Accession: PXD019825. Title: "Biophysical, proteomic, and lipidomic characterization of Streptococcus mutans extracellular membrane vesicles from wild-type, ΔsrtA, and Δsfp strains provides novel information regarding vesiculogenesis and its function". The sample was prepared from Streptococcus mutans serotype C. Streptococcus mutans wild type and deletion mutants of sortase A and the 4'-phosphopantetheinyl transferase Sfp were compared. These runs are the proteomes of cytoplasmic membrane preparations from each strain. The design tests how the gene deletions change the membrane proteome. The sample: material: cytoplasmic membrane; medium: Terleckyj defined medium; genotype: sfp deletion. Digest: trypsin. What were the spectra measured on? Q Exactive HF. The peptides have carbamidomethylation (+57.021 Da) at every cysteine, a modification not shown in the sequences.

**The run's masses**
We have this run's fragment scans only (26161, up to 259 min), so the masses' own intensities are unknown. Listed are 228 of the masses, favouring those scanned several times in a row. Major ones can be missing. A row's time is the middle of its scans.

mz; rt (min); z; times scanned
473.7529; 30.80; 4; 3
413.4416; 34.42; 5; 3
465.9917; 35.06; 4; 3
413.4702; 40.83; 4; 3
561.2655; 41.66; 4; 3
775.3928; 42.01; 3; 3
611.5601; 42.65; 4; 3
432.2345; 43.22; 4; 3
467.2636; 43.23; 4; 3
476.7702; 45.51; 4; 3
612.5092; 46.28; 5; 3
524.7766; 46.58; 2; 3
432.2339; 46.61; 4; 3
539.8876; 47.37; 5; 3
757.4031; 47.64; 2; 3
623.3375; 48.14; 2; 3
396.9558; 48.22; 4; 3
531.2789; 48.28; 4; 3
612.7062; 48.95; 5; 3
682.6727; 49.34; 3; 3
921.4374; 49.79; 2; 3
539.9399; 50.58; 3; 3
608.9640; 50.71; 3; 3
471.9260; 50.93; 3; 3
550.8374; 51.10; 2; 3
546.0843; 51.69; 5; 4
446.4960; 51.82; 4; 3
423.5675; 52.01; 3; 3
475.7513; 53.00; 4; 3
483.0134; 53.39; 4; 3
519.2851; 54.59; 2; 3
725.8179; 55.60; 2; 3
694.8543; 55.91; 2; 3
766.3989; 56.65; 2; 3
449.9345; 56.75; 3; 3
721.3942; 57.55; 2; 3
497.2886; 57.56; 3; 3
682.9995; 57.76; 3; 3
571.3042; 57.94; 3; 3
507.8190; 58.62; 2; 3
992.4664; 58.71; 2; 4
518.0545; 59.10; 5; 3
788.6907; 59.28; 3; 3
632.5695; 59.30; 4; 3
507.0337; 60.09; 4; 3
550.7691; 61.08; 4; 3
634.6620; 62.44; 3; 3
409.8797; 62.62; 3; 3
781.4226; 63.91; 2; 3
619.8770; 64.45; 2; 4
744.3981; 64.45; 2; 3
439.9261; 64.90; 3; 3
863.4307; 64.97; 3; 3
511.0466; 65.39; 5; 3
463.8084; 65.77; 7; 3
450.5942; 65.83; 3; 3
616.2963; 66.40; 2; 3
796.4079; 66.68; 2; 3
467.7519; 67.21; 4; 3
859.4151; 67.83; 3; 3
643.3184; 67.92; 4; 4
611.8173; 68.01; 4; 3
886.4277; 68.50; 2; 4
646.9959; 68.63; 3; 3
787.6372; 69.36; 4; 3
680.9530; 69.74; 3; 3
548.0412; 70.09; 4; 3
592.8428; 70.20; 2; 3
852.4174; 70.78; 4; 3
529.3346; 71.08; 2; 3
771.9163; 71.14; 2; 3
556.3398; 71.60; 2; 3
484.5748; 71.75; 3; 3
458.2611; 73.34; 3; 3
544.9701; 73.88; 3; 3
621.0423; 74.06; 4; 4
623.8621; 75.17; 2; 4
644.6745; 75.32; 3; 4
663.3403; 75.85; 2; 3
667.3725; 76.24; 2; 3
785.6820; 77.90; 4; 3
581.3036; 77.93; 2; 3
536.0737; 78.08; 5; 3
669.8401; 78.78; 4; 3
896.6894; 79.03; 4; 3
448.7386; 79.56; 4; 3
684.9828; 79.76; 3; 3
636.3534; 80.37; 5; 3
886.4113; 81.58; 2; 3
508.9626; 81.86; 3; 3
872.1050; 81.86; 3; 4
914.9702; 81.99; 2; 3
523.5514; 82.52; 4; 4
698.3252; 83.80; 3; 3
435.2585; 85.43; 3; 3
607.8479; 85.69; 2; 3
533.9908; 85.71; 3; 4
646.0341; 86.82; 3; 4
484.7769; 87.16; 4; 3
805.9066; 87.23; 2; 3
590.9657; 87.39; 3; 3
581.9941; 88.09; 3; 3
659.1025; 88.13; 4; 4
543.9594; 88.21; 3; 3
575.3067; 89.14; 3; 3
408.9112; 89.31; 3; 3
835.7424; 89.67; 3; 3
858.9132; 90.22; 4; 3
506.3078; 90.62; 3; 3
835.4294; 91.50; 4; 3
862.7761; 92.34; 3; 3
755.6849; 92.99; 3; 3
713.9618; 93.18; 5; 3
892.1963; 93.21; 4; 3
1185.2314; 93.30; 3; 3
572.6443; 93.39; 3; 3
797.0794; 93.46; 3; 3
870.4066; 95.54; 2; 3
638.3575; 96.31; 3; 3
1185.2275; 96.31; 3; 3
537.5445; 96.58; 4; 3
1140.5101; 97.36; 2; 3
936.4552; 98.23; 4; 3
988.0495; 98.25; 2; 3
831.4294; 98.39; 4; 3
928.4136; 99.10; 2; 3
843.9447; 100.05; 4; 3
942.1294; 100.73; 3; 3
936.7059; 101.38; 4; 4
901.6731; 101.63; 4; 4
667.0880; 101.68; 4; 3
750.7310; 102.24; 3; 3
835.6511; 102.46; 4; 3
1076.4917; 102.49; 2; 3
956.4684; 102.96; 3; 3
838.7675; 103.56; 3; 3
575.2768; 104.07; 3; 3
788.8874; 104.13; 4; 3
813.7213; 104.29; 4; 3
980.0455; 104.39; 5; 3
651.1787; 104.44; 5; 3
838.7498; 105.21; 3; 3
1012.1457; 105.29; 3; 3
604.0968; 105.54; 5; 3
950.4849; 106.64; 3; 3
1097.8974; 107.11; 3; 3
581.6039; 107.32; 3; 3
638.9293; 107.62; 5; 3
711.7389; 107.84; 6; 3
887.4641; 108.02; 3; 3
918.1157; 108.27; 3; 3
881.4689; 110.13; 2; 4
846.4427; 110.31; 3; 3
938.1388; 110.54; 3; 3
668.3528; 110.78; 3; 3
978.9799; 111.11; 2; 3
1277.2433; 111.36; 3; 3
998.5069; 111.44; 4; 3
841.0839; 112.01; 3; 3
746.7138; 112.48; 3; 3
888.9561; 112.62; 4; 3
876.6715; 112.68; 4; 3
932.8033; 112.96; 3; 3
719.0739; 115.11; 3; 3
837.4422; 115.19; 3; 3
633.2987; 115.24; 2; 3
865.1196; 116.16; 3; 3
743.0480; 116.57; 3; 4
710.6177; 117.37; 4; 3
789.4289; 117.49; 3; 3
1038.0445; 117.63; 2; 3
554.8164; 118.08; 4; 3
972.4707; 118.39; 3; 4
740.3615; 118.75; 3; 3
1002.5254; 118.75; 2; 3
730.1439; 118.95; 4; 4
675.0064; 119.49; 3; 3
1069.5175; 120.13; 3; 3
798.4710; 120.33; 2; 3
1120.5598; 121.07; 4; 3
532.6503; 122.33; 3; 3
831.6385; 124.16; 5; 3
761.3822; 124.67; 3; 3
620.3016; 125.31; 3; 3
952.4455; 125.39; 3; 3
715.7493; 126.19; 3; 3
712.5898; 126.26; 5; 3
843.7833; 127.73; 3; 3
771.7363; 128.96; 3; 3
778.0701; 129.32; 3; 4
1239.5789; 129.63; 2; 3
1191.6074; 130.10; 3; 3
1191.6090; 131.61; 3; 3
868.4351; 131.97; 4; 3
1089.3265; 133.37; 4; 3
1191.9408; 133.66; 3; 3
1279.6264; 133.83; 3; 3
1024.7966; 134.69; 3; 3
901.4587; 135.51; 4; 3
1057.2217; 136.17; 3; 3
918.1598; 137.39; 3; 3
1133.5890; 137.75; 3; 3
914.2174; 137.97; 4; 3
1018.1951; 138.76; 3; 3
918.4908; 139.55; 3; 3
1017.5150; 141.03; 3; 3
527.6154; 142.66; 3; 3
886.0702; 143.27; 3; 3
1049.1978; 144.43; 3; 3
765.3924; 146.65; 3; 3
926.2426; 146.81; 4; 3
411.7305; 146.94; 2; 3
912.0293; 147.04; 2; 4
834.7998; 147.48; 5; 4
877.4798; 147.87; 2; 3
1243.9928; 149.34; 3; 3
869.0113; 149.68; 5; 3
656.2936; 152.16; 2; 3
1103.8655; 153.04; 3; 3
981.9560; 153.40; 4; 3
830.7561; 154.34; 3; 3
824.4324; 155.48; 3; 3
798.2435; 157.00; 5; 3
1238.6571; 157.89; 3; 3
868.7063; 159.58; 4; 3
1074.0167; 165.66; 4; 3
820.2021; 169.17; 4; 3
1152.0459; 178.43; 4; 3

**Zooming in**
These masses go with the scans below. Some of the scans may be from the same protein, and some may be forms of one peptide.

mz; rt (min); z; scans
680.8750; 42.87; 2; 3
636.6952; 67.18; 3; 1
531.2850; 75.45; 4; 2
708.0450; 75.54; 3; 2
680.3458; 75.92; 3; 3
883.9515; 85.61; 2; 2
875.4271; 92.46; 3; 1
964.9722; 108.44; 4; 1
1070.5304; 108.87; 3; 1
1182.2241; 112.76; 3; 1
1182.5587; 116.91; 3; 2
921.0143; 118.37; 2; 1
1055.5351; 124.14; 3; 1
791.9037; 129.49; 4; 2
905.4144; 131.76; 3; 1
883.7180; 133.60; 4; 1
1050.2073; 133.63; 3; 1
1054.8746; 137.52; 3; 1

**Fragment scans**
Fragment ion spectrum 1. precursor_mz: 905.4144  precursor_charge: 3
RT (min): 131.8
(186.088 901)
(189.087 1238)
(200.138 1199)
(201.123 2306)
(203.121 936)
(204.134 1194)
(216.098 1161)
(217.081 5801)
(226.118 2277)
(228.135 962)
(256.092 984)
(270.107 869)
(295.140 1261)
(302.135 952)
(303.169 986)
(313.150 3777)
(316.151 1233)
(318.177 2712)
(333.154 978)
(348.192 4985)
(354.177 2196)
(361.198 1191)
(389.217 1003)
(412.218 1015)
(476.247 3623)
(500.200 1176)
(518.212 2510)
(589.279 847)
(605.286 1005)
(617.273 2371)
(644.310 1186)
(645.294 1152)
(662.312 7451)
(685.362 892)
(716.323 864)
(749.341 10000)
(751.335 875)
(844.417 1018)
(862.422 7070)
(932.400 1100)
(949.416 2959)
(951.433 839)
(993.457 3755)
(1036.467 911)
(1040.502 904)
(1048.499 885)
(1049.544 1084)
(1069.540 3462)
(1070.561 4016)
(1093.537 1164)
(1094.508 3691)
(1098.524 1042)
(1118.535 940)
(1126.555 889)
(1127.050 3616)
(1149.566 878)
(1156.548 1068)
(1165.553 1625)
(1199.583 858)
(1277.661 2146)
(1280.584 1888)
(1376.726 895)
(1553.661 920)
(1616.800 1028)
Likeliest peptide: SEVSDVFNAVIDGTDATMLSGESANGK
Probability: 0.90
Matched peaks: 186.088 int NA; 189.087 a2; 201.123 int LS; 204.134 y2; 217.081 b2; 302.135 int VSD; 316.151 b3; 318.177 y3; 333.154 int FNA; 389.217 y4; 476.247 y5; 500.200 b5-H2O; 518.212 b5; 589.279 a6; 605.286 y6; 617.273 b6; 644.310 y7-H2O; 645.294 y7-NH3; 662.312 y7; 749.341 y8; 844.417 y9-H2O; 862.422 y9; 932.400 b9-NH3; 949.416 b9; 993.457 y10; 1040.502 y21-H2O^2+; 1048.499 b10; 1094.508 y11; 1156.548 y23^2+; 1165.553 y12; 1280.584 y13; 1553.661 y16

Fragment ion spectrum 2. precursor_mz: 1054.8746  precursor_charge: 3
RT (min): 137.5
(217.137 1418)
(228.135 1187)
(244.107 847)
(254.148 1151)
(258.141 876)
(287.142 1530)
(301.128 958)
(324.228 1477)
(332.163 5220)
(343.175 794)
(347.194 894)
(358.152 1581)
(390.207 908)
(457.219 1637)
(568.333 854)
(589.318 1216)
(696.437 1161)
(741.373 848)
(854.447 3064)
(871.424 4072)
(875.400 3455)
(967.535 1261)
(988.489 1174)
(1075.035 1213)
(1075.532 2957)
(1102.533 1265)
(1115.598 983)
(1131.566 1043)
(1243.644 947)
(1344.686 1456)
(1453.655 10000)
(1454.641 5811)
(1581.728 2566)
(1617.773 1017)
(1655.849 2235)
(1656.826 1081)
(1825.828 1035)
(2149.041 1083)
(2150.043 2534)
Likeliest peptide: SLMINWGVIPILTE[Methyl]KPASTDDMFEIAEK
Probability: 0.35
Matched peaks: 258.141 y2-H2O; 324.228 int IPI; 332.163 b3; 343.175 int WGV; 347.194 y3; 457.219 int NWGV; 568.333 int PILTE[Methyl]; 589.318 y5; 1075.035 y19^2+; 1075.532 y19^2+ isotope; 1131.566 y20^2+; 1453.655 y13; 1581.728 y14; 1825.828 y16; 2149.041 y19; 2150.043 y19 isotope

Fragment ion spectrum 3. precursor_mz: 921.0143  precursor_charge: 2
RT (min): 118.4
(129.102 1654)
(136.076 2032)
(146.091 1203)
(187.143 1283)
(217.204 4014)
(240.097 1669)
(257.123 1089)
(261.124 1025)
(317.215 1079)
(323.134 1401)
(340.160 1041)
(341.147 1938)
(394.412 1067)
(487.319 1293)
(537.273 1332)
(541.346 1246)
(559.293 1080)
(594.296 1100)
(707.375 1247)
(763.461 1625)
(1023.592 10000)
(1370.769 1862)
Likeliest peptide: QQTISFIPYYLGIGIK
Probability: 0.90
Matched peaks: 129.102 y1-H2O; 136.076 Imm-Y; 240.097 b2-NH3; 257.123 b2; 317.215 y3; 340.160 b3-H2O; 341.147 b3-NH3; 487.319 y5; 707.375 int PYYLGI; 763.461 y7; 1023.592 y9; 1370.769 y12

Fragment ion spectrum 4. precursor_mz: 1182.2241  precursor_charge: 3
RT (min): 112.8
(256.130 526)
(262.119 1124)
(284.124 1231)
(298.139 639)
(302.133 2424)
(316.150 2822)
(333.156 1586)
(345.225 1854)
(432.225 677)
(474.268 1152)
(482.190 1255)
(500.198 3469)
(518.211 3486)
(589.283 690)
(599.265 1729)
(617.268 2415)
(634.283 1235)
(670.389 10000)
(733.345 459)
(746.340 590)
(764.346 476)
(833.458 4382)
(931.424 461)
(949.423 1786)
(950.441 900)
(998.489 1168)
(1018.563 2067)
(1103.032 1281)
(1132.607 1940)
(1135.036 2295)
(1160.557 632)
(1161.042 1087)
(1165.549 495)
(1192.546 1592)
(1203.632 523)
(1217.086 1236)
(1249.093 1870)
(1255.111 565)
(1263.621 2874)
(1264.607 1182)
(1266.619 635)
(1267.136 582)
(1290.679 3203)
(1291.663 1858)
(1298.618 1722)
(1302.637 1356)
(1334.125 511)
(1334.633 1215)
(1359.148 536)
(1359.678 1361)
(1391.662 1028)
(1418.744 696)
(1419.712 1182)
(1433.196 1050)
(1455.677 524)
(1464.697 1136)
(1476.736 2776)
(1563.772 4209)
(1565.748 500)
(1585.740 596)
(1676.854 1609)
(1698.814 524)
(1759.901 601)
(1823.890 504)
Against scan 1, this peptide measures about 830.43 Da heavier. Recurring here: scan 1's b3, b5, b6 and b9. Shifted by that mass: that scan's y10 to 1823.890 (y17 here).
Likeliest peptide: SEVSDVFNAVIDGTDATM[Oxidation]LSGESANGKYPVEAVR
Probability: 0.99
Matched peaks: 262.119 int FN; 284.124 int VSD-H2O; 298.139 b3-H2O; 302.133 int VSD; 316.150 b3; 333.156 int FNA; 345.225 y3; 432.225 int VFNA; 474.268 y4; 500.198 b5-H2O; 518.211 b5; 589.283 a6; 599.265 b6-H2O; 617.268 b6; 670.389 y6; 746.340 b7-H2O; 764.346 b7; 833.458 y7; 931.424 b9-H2O; 949.423 b9; 998.489 y19^2+; 1018.563 y9; 1103.032 y22-CH4SO^2+; 1132.607 y10; 1135.036 y22^2+; 1160.557 y23-CH4SO^2+; 1192.546 y23^2+; 1203.632 y11; 1217.086 y24-CH4SO^2+; 1249.093 y24^2+; 1290.679 y12; 1298.618 y25^2+; 1334.125 y26^2+; 1334.633 y26^2+ isotope; 1419.712 y13; 1455.677 y28-H2O^2+; 1464.697 y28^2+; 1476.736 y14; 1563.772 y15; 1676.854 y16; 1759.901 y17-CH4SO; 1823.890 y17

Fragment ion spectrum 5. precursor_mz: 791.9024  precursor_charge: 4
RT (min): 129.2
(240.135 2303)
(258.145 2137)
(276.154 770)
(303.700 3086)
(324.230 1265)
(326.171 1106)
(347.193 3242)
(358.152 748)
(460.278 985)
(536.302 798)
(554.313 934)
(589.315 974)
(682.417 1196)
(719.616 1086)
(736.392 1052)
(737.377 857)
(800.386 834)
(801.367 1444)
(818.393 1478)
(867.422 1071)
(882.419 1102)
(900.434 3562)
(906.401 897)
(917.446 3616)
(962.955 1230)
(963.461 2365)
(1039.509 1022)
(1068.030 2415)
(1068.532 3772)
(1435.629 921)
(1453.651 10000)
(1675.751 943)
Likeliest peptide: SLM[Oxidation]INWGVIPILTEKPASTDDMFEIAEK
Probability: 0.90
Matched peaks: 258.145 y2-H2O; 276.154 y2; 324.230 int IPI; 347.193 y3; 358.152 int NWG; 460.278 y4; 554.313 int PILTE; 589.315 y5; 736.392 y6; 800.386 b7-H2O; 801.367 b7-NH3; 818.393 b7; 867.422 y7; 900.434 b8-NH3; 917.446 b8; 962.955 y17^2+; 963.461 y17^2+ isotope; 1068.030 y19^2+; 1068.532 y19^2+ isotope; 1435.629 y13-H2O; 1453.651 y13

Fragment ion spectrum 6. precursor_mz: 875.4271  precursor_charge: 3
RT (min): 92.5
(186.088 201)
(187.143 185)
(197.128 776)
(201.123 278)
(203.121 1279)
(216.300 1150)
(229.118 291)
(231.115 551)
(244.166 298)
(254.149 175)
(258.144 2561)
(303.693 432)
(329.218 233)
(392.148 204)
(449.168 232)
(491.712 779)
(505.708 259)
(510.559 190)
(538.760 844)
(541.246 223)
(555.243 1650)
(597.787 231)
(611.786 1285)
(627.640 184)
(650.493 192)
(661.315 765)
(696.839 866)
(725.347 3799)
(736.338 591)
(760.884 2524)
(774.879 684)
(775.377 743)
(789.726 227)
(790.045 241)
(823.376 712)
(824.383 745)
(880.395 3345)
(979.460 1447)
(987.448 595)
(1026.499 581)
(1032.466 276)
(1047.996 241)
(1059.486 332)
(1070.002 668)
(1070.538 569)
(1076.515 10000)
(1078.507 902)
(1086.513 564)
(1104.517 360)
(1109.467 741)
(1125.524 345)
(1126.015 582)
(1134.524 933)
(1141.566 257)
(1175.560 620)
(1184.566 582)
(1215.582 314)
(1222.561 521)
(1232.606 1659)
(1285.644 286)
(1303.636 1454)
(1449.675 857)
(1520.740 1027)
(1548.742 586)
Likeliest peptide: SGLVESGDNIVIVAGVPVGSGGTNTMR + a calcium ion in place of two protons (+37.947 Da) (site open)
Probability: 0.90
Matched peaks: 197.128 int VP; 201.123 int VE-CO; 229.118 int VE; 254.149 int GVP; 258.144 b3; 538.760 y11^2+; 661.315 y6-H2O; 736.338 y7; 823.376 y8; 824.383 y8 isotope; 880.395 y9; 979.460 y10; 1026.499 y21^2+; 1059.486 y11-NH3; 1070.002 y22^2+; 1076.515 y11; 1109.467 b11; 1125.524 y23-H2O^2+; 1126.015 y23-NH3^2+; 1134.524 y23^2+; 1175.560 y12; 1215.582 y13-NH3; 1222.561 b12; 1232.606 y13; 1285.644 y14-H2O; 1303.636 y14; 1449.675 b15; 1548.742 b16

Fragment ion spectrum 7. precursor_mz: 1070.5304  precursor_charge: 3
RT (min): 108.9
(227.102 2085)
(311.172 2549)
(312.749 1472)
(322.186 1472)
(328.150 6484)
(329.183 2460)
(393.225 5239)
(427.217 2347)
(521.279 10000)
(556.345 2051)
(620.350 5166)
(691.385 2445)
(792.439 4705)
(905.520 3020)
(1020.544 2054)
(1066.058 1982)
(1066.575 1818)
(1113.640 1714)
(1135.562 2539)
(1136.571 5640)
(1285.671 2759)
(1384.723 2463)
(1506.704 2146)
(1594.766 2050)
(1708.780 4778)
Likeliest peptide: LSQVAADTGQTVAFLNSENQDDLTAVQAFR
Probability: 0.90
Matched peaks: 311.172 b3-H2O; 322.186 y2; 329.183 b3; 393.225 y3; 521.279 y4; 620.350 y5; 691.385 y6; 792.439 y7; 905.520 y8; 1020.544 y9; 1135.562 y10; 1506.704 y13

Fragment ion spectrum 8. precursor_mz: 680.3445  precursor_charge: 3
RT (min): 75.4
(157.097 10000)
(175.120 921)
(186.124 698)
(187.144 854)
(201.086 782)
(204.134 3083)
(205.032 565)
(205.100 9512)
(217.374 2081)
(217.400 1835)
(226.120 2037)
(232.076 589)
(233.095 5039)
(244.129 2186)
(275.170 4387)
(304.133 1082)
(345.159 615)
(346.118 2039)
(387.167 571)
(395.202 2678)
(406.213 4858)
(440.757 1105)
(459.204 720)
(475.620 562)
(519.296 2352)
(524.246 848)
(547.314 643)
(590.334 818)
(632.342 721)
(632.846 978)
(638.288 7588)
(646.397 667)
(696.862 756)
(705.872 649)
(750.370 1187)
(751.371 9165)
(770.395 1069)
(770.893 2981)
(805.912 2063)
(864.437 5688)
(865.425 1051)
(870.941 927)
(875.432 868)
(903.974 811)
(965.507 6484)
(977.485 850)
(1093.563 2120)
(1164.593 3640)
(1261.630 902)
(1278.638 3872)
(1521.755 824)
Likeliest peptide: TMATIDKNAQTLLNEYGR
Probability: 0.99
Matched peaks: 175.120 y1; 205.100 a2; 233.095 b2; 244.129 int DK; 304.133 b3; 387.167 b4-H2O; 395.202 y3; 524.246 y4; 638.288 y5; 751.371 y6; 875.432 b8; 903.974 y16^2+; 965.507 y8; 1093.563 y9; 1164.593 y10; 1261.630 y11-NH3; 1278.638 y11; 1521.755 y13

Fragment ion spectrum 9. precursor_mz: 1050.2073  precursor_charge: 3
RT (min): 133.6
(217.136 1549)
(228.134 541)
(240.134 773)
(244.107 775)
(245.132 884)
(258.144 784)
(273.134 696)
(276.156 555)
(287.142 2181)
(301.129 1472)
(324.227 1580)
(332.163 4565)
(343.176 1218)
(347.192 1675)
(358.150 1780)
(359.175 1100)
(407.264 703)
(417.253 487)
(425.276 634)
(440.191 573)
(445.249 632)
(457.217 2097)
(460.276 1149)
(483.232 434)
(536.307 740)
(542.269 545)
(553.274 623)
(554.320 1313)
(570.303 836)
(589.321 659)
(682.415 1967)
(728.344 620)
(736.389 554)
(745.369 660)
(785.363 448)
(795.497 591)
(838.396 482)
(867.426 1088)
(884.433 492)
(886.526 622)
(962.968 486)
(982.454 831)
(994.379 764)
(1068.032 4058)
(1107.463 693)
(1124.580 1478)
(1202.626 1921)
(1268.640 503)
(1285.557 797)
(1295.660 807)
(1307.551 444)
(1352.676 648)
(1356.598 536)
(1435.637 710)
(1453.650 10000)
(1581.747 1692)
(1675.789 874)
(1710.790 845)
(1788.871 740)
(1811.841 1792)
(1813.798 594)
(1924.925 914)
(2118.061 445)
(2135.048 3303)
Compared with scan 5, this peptide measures about 15.98 Da lighter. Recurring here: scan 5's y3, y4, y5, y6, y7, y13, y17^2+ and y19^2+.
Likeliest peptide: SLMINWGVIPILTEKPASTDDMFEIAEK
Probability: 0.99
Matched peaks: 217.136 int LM-CO; 228.134 int IN; 244.107 int WG; 245.132 int LM; 258.144 y2-H2O; 273.134 int NW-CO; 276.156 y2; 301.129 int NW; 324.227 int IPI; 332.163 b3; 343.176 int WGV; 347.192 y3; 358.150 int NWG; 359.175 int MIN; 417.253 a4; 425.276 int PILT; 445.249 b4; 457.217 int NWGV; 460.276 y4; 542.269 b5-NH3; 554.320 int PILTE; 589.321 y5; 682.415 int PILTEK; 728.344 b6-NH3; 736.389 y6; 745.369 b6; 785.363 b7-NH3; 867.426 y7; 884.433 b8-NH3; 962.968 y17^2+; 982.454 y8; 1068.032 y19^2+; 1124.580 y20^2+; 1202.626 y22^2+; 1285.557 y11; 1295.660 y23^2+; 1352.676 y24^2+; 1356.598 y12; 1435.637 y13-H2O; 1453.650 y13; 1581.747 y14; 1710.790 y15; 1811.841 y16; 1924.925 y17; 2118.061 y19-NH3; 2135.048 y19

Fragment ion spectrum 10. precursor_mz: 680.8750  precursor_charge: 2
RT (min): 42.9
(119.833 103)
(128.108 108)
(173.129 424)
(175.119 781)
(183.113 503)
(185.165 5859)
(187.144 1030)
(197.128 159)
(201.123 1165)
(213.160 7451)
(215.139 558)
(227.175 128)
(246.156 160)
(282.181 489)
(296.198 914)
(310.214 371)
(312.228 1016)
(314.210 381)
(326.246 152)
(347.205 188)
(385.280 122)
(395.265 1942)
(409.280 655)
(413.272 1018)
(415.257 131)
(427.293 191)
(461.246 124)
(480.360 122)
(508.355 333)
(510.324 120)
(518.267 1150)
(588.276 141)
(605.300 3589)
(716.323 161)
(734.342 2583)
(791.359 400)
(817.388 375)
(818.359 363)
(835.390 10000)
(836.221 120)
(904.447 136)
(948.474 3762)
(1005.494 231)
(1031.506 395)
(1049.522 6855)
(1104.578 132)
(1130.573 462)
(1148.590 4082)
Likeliest peptide: LVVTITESGNTAR
Probability: 0.99
Matched peaks: 173.129 int VT-CO; 175.119 y1; 183.113 int VT-H2O; 185.165 a2; 187.144 int TI-CO; 197.128 int TI-H2O; 201.123 int VT; 213.160 b2; 215.139 int TI; 246.156 y2; 296.198 int VTI-H2O; 312.228 b3; 314.210 int VTI; 347.205 y3; 385.280 a4; 395.265 b4-H2O; 413.272 b4; 415.257 int VTIT; 461.246 y4; 508.355 b5-H2O; 518.267 y5; 588.276 y6-NH3; 605.300 y6; 734.342 y7; 818.359 y8-NH3; 835.390 y8; 948.474 y9; 1031.506 y10-H2O; 1049.522 y10; 1130.573 y11-H2O; 1148.590 y11

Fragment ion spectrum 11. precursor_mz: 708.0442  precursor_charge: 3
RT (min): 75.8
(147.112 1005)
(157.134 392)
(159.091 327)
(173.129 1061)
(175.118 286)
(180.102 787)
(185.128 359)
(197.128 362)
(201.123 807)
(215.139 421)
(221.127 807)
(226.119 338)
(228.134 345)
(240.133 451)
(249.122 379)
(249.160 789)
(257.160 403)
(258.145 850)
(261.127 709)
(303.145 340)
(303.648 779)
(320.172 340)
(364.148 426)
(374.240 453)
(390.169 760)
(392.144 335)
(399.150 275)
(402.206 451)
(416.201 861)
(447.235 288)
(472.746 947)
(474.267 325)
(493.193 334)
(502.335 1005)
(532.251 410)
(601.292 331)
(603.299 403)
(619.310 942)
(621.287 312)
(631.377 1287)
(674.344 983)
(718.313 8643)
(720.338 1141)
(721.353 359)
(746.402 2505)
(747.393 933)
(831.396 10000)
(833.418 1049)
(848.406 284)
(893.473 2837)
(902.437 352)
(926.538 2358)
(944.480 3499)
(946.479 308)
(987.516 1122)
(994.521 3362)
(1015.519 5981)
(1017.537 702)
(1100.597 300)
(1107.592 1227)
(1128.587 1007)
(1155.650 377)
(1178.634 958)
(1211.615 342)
Likeliest peptide: YRPDADILALTFDEKVQK
Probability: 0.99
Matched peaks: 147.112 y1; 157.134 int LA-CO; 185.128 int LA; 197.128 int LT-H2O; 215.139 int LT; 221.127 int TF-CO; 228.134 int VQ; 249.122 int TF; 257.160 y2-H2O; 258.145 y2-NH3; 303.145 b2-NH3; 320.172 b2; 364.148 int TFD; 374.240 y3; 392.144 int FDE; 399.150 int PDAD; 416.201 b7^2+; 447.235 y7^2+; 472.746 b8^2+; 493.193 int TFDE; 502.335 y4; 532.251 b4; 631.377 y5; 718.313 b6; 746.402 y6; 831.396 b7; 893.473 y7; 944.480 b8; 994.521 y8; 1015.519 b9; 1107.592 y9; 1178.634 y10

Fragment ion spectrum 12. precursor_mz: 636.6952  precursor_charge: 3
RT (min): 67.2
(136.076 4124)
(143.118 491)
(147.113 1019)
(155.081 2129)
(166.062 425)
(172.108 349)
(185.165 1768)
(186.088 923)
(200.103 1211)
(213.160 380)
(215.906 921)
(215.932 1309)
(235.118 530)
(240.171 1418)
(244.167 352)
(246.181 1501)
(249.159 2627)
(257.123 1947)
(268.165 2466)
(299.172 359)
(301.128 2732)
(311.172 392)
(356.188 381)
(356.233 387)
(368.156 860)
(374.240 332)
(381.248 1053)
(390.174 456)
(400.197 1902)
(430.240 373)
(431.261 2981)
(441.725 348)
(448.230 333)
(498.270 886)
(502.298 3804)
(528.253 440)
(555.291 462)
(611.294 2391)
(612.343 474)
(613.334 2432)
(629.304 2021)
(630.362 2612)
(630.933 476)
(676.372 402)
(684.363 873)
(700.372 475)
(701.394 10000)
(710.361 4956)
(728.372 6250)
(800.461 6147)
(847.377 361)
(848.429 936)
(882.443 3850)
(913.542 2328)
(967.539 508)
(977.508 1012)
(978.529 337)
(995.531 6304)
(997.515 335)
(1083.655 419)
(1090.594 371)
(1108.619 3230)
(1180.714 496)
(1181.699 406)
Likeliest peptide: YHVQTVPGLLVAQAGQVK
Probability: 0.99
Matched peaks: 136.076 Imm-Y; 147.113 y1; 155.081 int PG; 172.108 int AQ-CO; 185.165 int LV-CO; 186.088 int GQ; 200.103 int AQ; 213.160 int LV; 246.181 y2; 257.123 int QAG; 268.165 int PGL; 299.172 int VAQ; 301.128 b2; 374.240 y3; 381.248 int PGLL; 400.197 b3; 431.261 y4; 441.725 b8^2+; 498.270 b9^2+; 502.298 y5; 528.253 b4; 611.294 b5-H2O; 613.334 y6-NH3; 629.304 b5; 630.362 y6; 684.363 y7-NH3; 701.394 y7; 710.361 b6-H2O; 728.372 b6; 800.461 y8; 882.443 b8; 913.542 y9; 967.539 a9; 995.531 b9; 1083.655 y11; 1090.594 b10-H2O; 1108.619 b10; 1180.714 y12

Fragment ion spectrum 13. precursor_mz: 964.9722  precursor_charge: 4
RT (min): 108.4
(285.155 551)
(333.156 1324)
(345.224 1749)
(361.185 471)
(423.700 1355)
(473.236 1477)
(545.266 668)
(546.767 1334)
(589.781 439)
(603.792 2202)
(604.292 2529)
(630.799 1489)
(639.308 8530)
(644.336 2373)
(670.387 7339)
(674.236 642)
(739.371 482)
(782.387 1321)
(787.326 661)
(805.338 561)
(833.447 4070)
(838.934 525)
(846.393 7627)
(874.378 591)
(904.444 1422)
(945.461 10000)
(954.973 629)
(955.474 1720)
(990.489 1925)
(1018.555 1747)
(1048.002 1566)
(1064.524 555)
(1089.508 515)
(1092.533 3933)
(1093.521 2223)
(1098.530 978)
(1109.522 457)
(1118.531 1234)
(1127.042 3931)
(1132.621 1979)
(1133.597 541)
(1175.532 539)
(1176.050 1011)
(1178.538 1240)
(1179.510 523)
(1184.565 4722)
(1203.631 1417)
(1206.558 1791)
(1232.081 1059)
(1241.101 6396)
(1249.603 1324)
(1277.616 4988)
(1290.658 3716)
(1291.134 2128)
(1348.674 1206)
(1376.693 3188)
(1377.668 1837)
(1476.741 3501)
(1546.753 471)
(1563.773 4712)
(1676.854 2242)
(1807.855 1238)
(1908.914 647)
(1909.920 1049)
Relative to scan 4, the neutral mass is about 312.21 Da heavier. Recurring here: scan 4's y7, y9, y10, y11, y12, y14, y15 and y16.
Likeliest peptide: ATRSEVSDVFNAVIDGTDATMLSGESANGKYPVEAVR
Probability: 0.99
Matched peaks: 285.155 int NAV; 333.156 int FNA; 345.224 y3; 361.185 int VFN; 423.700 b8^2+; 473.236 b9^2+; 545.266 b5; 546.767 b10^2+; 603.792 b11^2+; 604.292 b11^2+ isotope; 630.799 b12-NH3^2+; 639.308 b12^2+; 644.336 b6; 670.387 y6; 782.387 y15^2+; 833.447 y7; 838.934 y16^2+; 846.393 b8; 904.444 y17^2+; 945.461 b9; 954.973 y18^2+; 990.489 y19^2+; 1018.555 y9; 1048.002 y20^2+; 1089.508 y21-H2O^2+; 1092.533 b10; 1098.530 y21^2+; 1118.531 y22-NH3^2+; 1127.042 y22^2+; 1132.621 y10; 1175.532 y23-H2O^2+; 1176.050 y23-NH3^2+; 1184.565 y23^2+; 1203.631 y11; 1206.558 b11; 1232.081 y24-H2O^2+; 1241.101 y24^2+; 1277.616 b12; 1290.658 y12; 1348.674 a13; 1376.693 b13; 1476.741 y14; 1546.753 y15-NH3; 1563.773 y15; 1676.854 y16; 1908.914 y18; 1909.920 y18 isotope

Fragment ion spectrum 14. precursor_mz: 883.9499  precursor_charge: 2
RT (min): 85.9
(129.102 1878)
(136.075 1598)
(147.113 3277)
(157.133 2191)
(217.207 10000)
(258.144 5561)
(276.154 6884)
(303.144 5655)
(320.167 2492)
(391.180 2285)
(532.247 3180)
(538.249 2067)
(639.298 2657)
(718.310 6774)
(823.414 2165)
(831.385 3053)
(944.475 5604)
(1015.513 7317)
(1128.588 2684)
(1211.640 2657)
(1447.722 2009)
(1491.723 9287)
Against scan 11, this peptide measures about 355.23 Da lighter. The peaks in common include scan 11's b2, b4, b6, b7, b8, b9 and y1. Moved by the same mass: that scan's y5 to 276.154 (y2 here), y6 to 391.180 (y3 here), y7 to 538.249 (y4 here), y8 to 639.298 (y5 here), y10 to 823.414 (y7 here).
Likeliest peptide: YRPDADILALTFDEK
Probability: 0.99
Matched peaks: 129.102 y1-H2O; 136.075 Imm-Y; 147.113 y1; 258.144 y2-H2O; 276.154 y2; 303.144 b2-NH3; 320.167 b2; 391.180 y3; 532.247 b4; 538.249 y4; 639.298 y5; 718.310 b6; 823.414 y7; 831.385 b7; 944.475 b8; 1015.513 b9; 1128.588 b10; 1211.640 b11-H2O; 1447.722 y13; 1491.723 b13

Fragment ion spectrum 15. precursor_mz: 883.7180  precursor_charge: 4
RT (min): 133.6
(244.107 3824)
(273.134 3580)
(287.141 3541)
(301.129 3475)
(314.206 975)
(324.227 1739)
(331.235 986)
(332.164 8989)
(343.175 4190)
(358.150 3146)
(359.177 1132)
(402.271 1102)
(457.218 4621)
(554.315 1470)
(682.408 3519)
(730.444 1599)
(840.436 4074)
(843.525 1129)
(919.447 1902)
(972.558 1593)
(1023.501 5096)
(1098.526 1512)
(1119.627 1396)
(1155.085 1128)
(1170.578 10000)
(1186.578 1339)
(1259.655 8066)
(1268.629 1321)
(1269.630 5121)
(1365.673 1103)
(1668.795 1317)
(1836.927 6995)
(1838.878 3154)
Relative to scan 9, this peptide measures about 383.24 Da heavier. Recurring here: that scan's b3. Shifted by that mass: that scan's y3 to 730.444 (y7 here), y4 to 843.525 (y8 here), y5 to 972.558 (y9 here), y6 to 1119.627 (y10 here), y11 to 1668.795 (y15 here).
Likeliest peptide: SLMINWGVIPILTEKPASTDDMFEIAEKAALK
Probability: 0.90
Matched peaks: 314.206 y3-NH3; 324.227 int IPI; 331.235 y3; 332.164 b3; 343.175 int WGV; 358.150 int NWG; 359.177 int MIN; 402.271 y4; 457.218 int NWGV; 554.315 int PILTE; 682.408 int PILTEK; 730.444 y7; 843.525 y8; 972.558 y9; 1119.627 y10; 1259.655 y23^2+; 1668.795 y15; 1836.927 y17

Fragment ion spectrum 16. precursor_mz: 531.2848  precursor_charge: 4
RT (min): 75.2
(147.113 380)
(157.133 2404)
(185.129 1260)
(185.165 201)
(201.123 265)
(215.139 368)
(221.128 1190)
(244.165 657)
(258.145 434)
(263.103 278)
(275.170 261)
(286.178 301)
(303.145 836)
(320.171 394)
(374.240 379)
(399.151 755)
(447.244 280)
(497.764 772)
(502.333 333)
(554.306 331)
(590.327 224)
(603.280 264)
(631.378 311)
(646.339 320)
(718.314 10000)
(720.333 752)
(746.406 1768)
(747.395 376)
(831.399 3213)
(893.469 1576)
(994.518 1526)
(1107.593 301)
The same neutral mass as scan 11, at another charge. Shared peaks include scan 11's y3, y4, y5, y6, y7, y7^2+, y8 and y9.
Likeliest peptide: YRPDADILALTFDEKVQK
Probability: 0.99
Matched peaks: 147.113 y1; 157.133 int LA-CO; 185.129 int LA; 215.139 int LT; 258.145 y2-NH3; 263.103 int FD; 275.170 y2; 286.178 int ALT; 303.145 b2-NH3; 320.171 b2; 374.240 y3; 399.151 int PDAD; 447.244 y7^2+; 497.764 y8^2+; 502.333 y4; 554.306 y9^2+; 603.280 b5; 631.378 y5; 718.314 b6; 746.406 y6; 831.399 b7; 893.469 y7; 994.518 y8; 1107.593 y9

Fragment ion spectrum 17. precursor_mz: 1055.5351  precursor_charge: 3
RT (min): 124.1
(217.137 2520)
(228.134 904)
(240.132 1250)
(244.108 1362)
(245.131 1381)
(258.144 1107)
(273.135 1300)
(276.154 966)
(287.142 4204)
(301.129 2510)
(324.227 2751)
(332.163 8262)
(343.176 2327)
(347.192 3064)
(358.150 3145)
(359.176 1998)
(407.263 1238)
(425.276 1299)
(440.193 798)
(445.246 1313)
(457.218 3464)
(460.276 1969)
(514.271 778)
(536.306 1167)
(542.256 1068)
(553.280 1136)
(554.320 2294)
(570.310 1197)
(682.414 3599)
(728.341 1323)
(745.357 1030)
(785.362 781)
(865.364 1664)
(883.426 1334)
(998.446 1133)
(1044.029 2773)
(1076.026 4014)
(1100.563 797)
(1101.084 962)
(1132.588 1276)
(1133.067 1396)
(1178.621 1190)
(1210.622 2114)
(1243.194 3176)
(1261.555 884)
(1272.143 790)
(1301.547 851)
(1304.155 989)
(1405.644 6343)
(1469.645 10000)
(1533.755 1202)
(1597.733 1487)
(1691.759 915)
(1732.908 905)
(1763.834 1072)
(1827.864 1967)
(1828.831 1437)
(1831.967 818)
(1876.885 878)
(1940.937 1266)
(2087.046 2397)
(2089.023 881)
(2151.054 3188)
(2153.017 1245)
The same neutral mass as scan 5, in a different charge state, but 5 min earlier. A modification may sit on another residue here, which would move the fragments between the two sites. The peaks in common include that scan's y2, y3 and y4.
Likeliest peptide: SLMINWGVIPILTEKPASTDDM[Oxidation]FEIAEK
Probability: 0.99
Matched peaks: 217.137 int LM-CO; 228.134 int IN; 244.108 int WG; 245.131 int LM; 258.144 y2-H2O; 273.135 int NW-CO; 276.154 y2; 301.129 int NW; 324.227 int IPI; 332.163 b3; 343.176 int WGV; 347.192 y3; 358.150 int NWG; 359.176 int MIN; 425.276 int PILT; 445.246 b4; 457.218 int NWGV; 460.276 y4; 542.256 b5-NH3; 554.320 int PILTE; 682.414 int PILTEK; 728.341 b6-NH3; 745.357 b6; 785.362 b7-NH3; 883.426 y7; 998.446 y8; 1044.029 y19-CH4SO^2+; 1076.026 y19^2+; 1100.563 y20-CH4SO^2+; 1132.588 y20^2+; 1133.067 b21-NH3^2+; 1178.621 y22-CH4SO^2+; 1210.622 y22^2+; 1301.547 y11; 1405.644 y13-CH4SO; 1469.645 y13; 1597.733 y14; 1763.834 y16-CH4SO; 1940.937 y17; 2087.046 y19-CH4SO; 2151.054 y19

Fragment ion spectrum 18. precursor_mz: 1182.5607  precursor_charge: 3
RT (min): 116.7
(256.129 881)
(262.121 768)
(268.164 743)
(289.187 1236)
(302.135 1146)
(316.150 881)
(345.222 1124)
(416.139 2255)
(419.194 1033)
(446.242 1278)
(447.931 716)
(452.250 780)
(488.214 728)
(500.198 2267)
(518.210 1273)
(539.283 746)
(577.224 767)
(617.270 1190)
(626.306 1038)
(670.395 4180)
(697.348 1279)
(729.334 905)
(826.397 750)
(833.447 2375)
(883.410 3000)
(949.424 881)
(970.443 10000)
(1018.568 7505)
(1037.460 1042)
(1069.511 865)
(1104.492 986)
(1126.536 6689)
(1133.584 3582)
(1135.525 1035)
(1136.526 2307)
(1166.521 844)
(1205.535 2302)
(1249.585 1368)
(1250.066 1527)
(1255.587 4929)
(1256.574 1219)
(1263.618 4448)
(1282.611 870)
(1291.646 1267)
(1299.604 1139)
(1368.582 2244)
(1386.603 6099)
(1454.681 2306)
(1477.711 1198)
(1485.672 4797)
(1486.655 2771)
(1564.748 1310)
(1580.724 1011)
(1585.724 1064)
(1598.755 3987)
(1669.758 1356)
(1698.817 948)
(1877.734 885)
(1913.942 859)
Compared with scan 4, this peptide measures about 1.01 Da heavier. Shared peaks include scan 4's b3, b5, b6, b9, y3, y6, y7 and y9. Moved by the same mass, divided by the ion's charge: that scan's y15 to 1564.748, y22^2+ to 1135.525, y24^2+ to 1249.585.
Likeliest peptide: SEVSDVFNAVIDGTDATM[Oxidation]LSGESAN[Deamidated]GKYPVEAVR
Probability: 0.90
Matched peaks: 302.135 int VSD; 316.150 b3; 345.222 y3; 500.198 b5-H2O; 518.210 b5; 617.270 b6; 670.395 y6; 833.447 y7; 949.424 b9; 1018.568 y9; 1126.536 y22-H2O^2+; 1133.584 y10; 1135.525 y22^2+; 1249.585 y24^2+; 1291.646 y12; 1477.711 y14; 1564.748 y15

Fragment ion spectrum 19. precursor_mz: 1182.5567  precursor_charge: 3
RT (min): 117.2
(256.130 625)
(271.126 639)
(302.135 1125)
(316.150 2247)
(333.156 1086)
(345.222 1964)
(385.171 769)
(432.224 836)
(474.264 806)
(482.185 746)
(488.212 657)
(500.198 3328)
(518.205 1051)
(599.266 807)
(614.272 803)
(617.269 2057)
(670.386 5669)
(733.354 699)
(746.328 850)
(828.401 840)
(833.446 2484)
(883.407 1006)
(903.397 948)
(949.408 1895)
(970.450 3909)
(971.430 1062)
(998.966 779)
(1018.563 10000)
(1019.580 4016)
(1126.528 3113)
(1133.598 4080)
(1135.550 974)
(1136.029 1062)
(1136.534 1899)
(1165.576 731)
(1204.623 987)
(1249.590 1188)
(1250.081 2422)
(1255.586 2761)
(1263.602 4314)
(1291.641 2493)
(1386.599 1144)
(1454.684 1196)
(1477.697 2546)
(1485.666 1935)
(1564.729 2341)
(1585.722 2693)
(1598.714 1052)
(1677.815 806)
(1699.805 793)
Same precursor as scan 18. Recurring here: scan 18's y7, y9, y10, y12, y14, y15, y22^2+ and y24^2+.
Likeliest peptide: SEVSDVFNAVIDGTDATM[Oxidation]LSGESAN[Deamidated]GKYPVEAVR
Probability: 0.90
Matched peaks: 302.135 int VSD; 316.150 b3; 333.156 int FNA; 345.222 y3; 385.171 b4-H2O; 432.224 int VFNA; 474.264 y4; 500.198 b5-H2O; 518.205 b5; 599.266 b6-H2O; 617.269 b6; 670.386 y6; 746.328 b7-H2O; 833.446 y7; 949.408 b9; 998.966 y19^2+; 1018.563 y9; 1126.528 y22-H2O^2+; 1133.598 y10; 1135.550 y22^2+; 1204.623 y11; 1249.590 y24^2+; 1291.641 y12; 1477.697 y14; 1564.729 y15; 1677.815 y16

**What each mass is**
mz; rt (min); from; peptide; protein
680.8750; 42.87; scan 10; LVVTITESGNTAR; pyk
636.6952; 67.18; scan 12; YHVQTVPGLLVAQAGQVK; traF
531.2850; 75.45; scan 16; YRPDADILALTFDEKVQK; pyk
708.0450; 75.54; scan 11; YRPDADILALTFDEKVQK; pyk
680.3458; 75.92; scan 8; TMATIDKNAQTLLNEYGR; pyk
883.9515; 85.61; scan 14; YRPDADILALTFDEK; pyk
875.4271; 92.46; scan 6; SGLVESGDNIVIVAGVPVGSGGTNTMR + a calcium ion in place of two protons (+37.947 Da) (site open); pyk
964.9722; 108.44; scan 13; ATRSEVSDVFNAVIDGTDATMLSGESANGKYPVEAVR; pyk
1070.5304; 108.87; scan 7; LSQVAADTGQTVAFLNSENQDDLTAVQAFR; traF
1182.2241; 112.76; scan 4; SEVSDVFNAVIDGTDATM[Oxidation]LSGESANGKYPVEAVR; pyk
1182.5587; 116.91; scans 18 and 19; SEVSDVFNAVIDGTDATM[Oxidation]LSGESAN[Deamidated]GKYPVEAVR; pyk
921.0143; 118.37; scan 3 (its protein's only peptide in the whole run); QQTISFIPYYLGIGIK; DUF2975 domain-containing protein (A0AAX1K388) (rests on one peptide)
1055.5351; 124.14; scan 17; SLMINWGVIPILTEKPASTDDM[Oxidation]FEIAEK; pyk
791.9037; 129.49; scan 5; SLM[Oxidation]INWGVIPILTEKPASTDDMFEIAEK; pyk
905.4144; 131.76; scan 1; SEVSDVFNAVIDGTDATMLSGESANGK; pyk
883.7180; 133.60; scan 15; SLMINWGVIPILTEKPASTDDMFEIAEKAALK; pyk
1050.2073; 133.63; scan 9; SLMINWGVIPILTEKPASTDDMFEIAEK; pyk
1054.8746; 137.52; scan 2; SLMINWGVIPILTE[Methyl]KPASTDDMFEIAEK (only a guess); pyk, if the peptide is right

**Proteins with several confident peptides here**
- Scans 1, 4, 5, 6, 8, 9, 10, 11, 13, 14, 15, 16, 17, 18 and 19: 10 peptides of Pyruvate kinase (pyk, A0AAX1K3G1). These scans cover residues 318-372, 402-414 and 419-495 of its 500 residues. Scan 2 may belong here too.
- Scans 7 and 12: 2 peptides of Conjugal transfer protein TraF (traF, A0AAX1K2F8). These scans cover residues 48-77 and 80-97 of its 115 residues.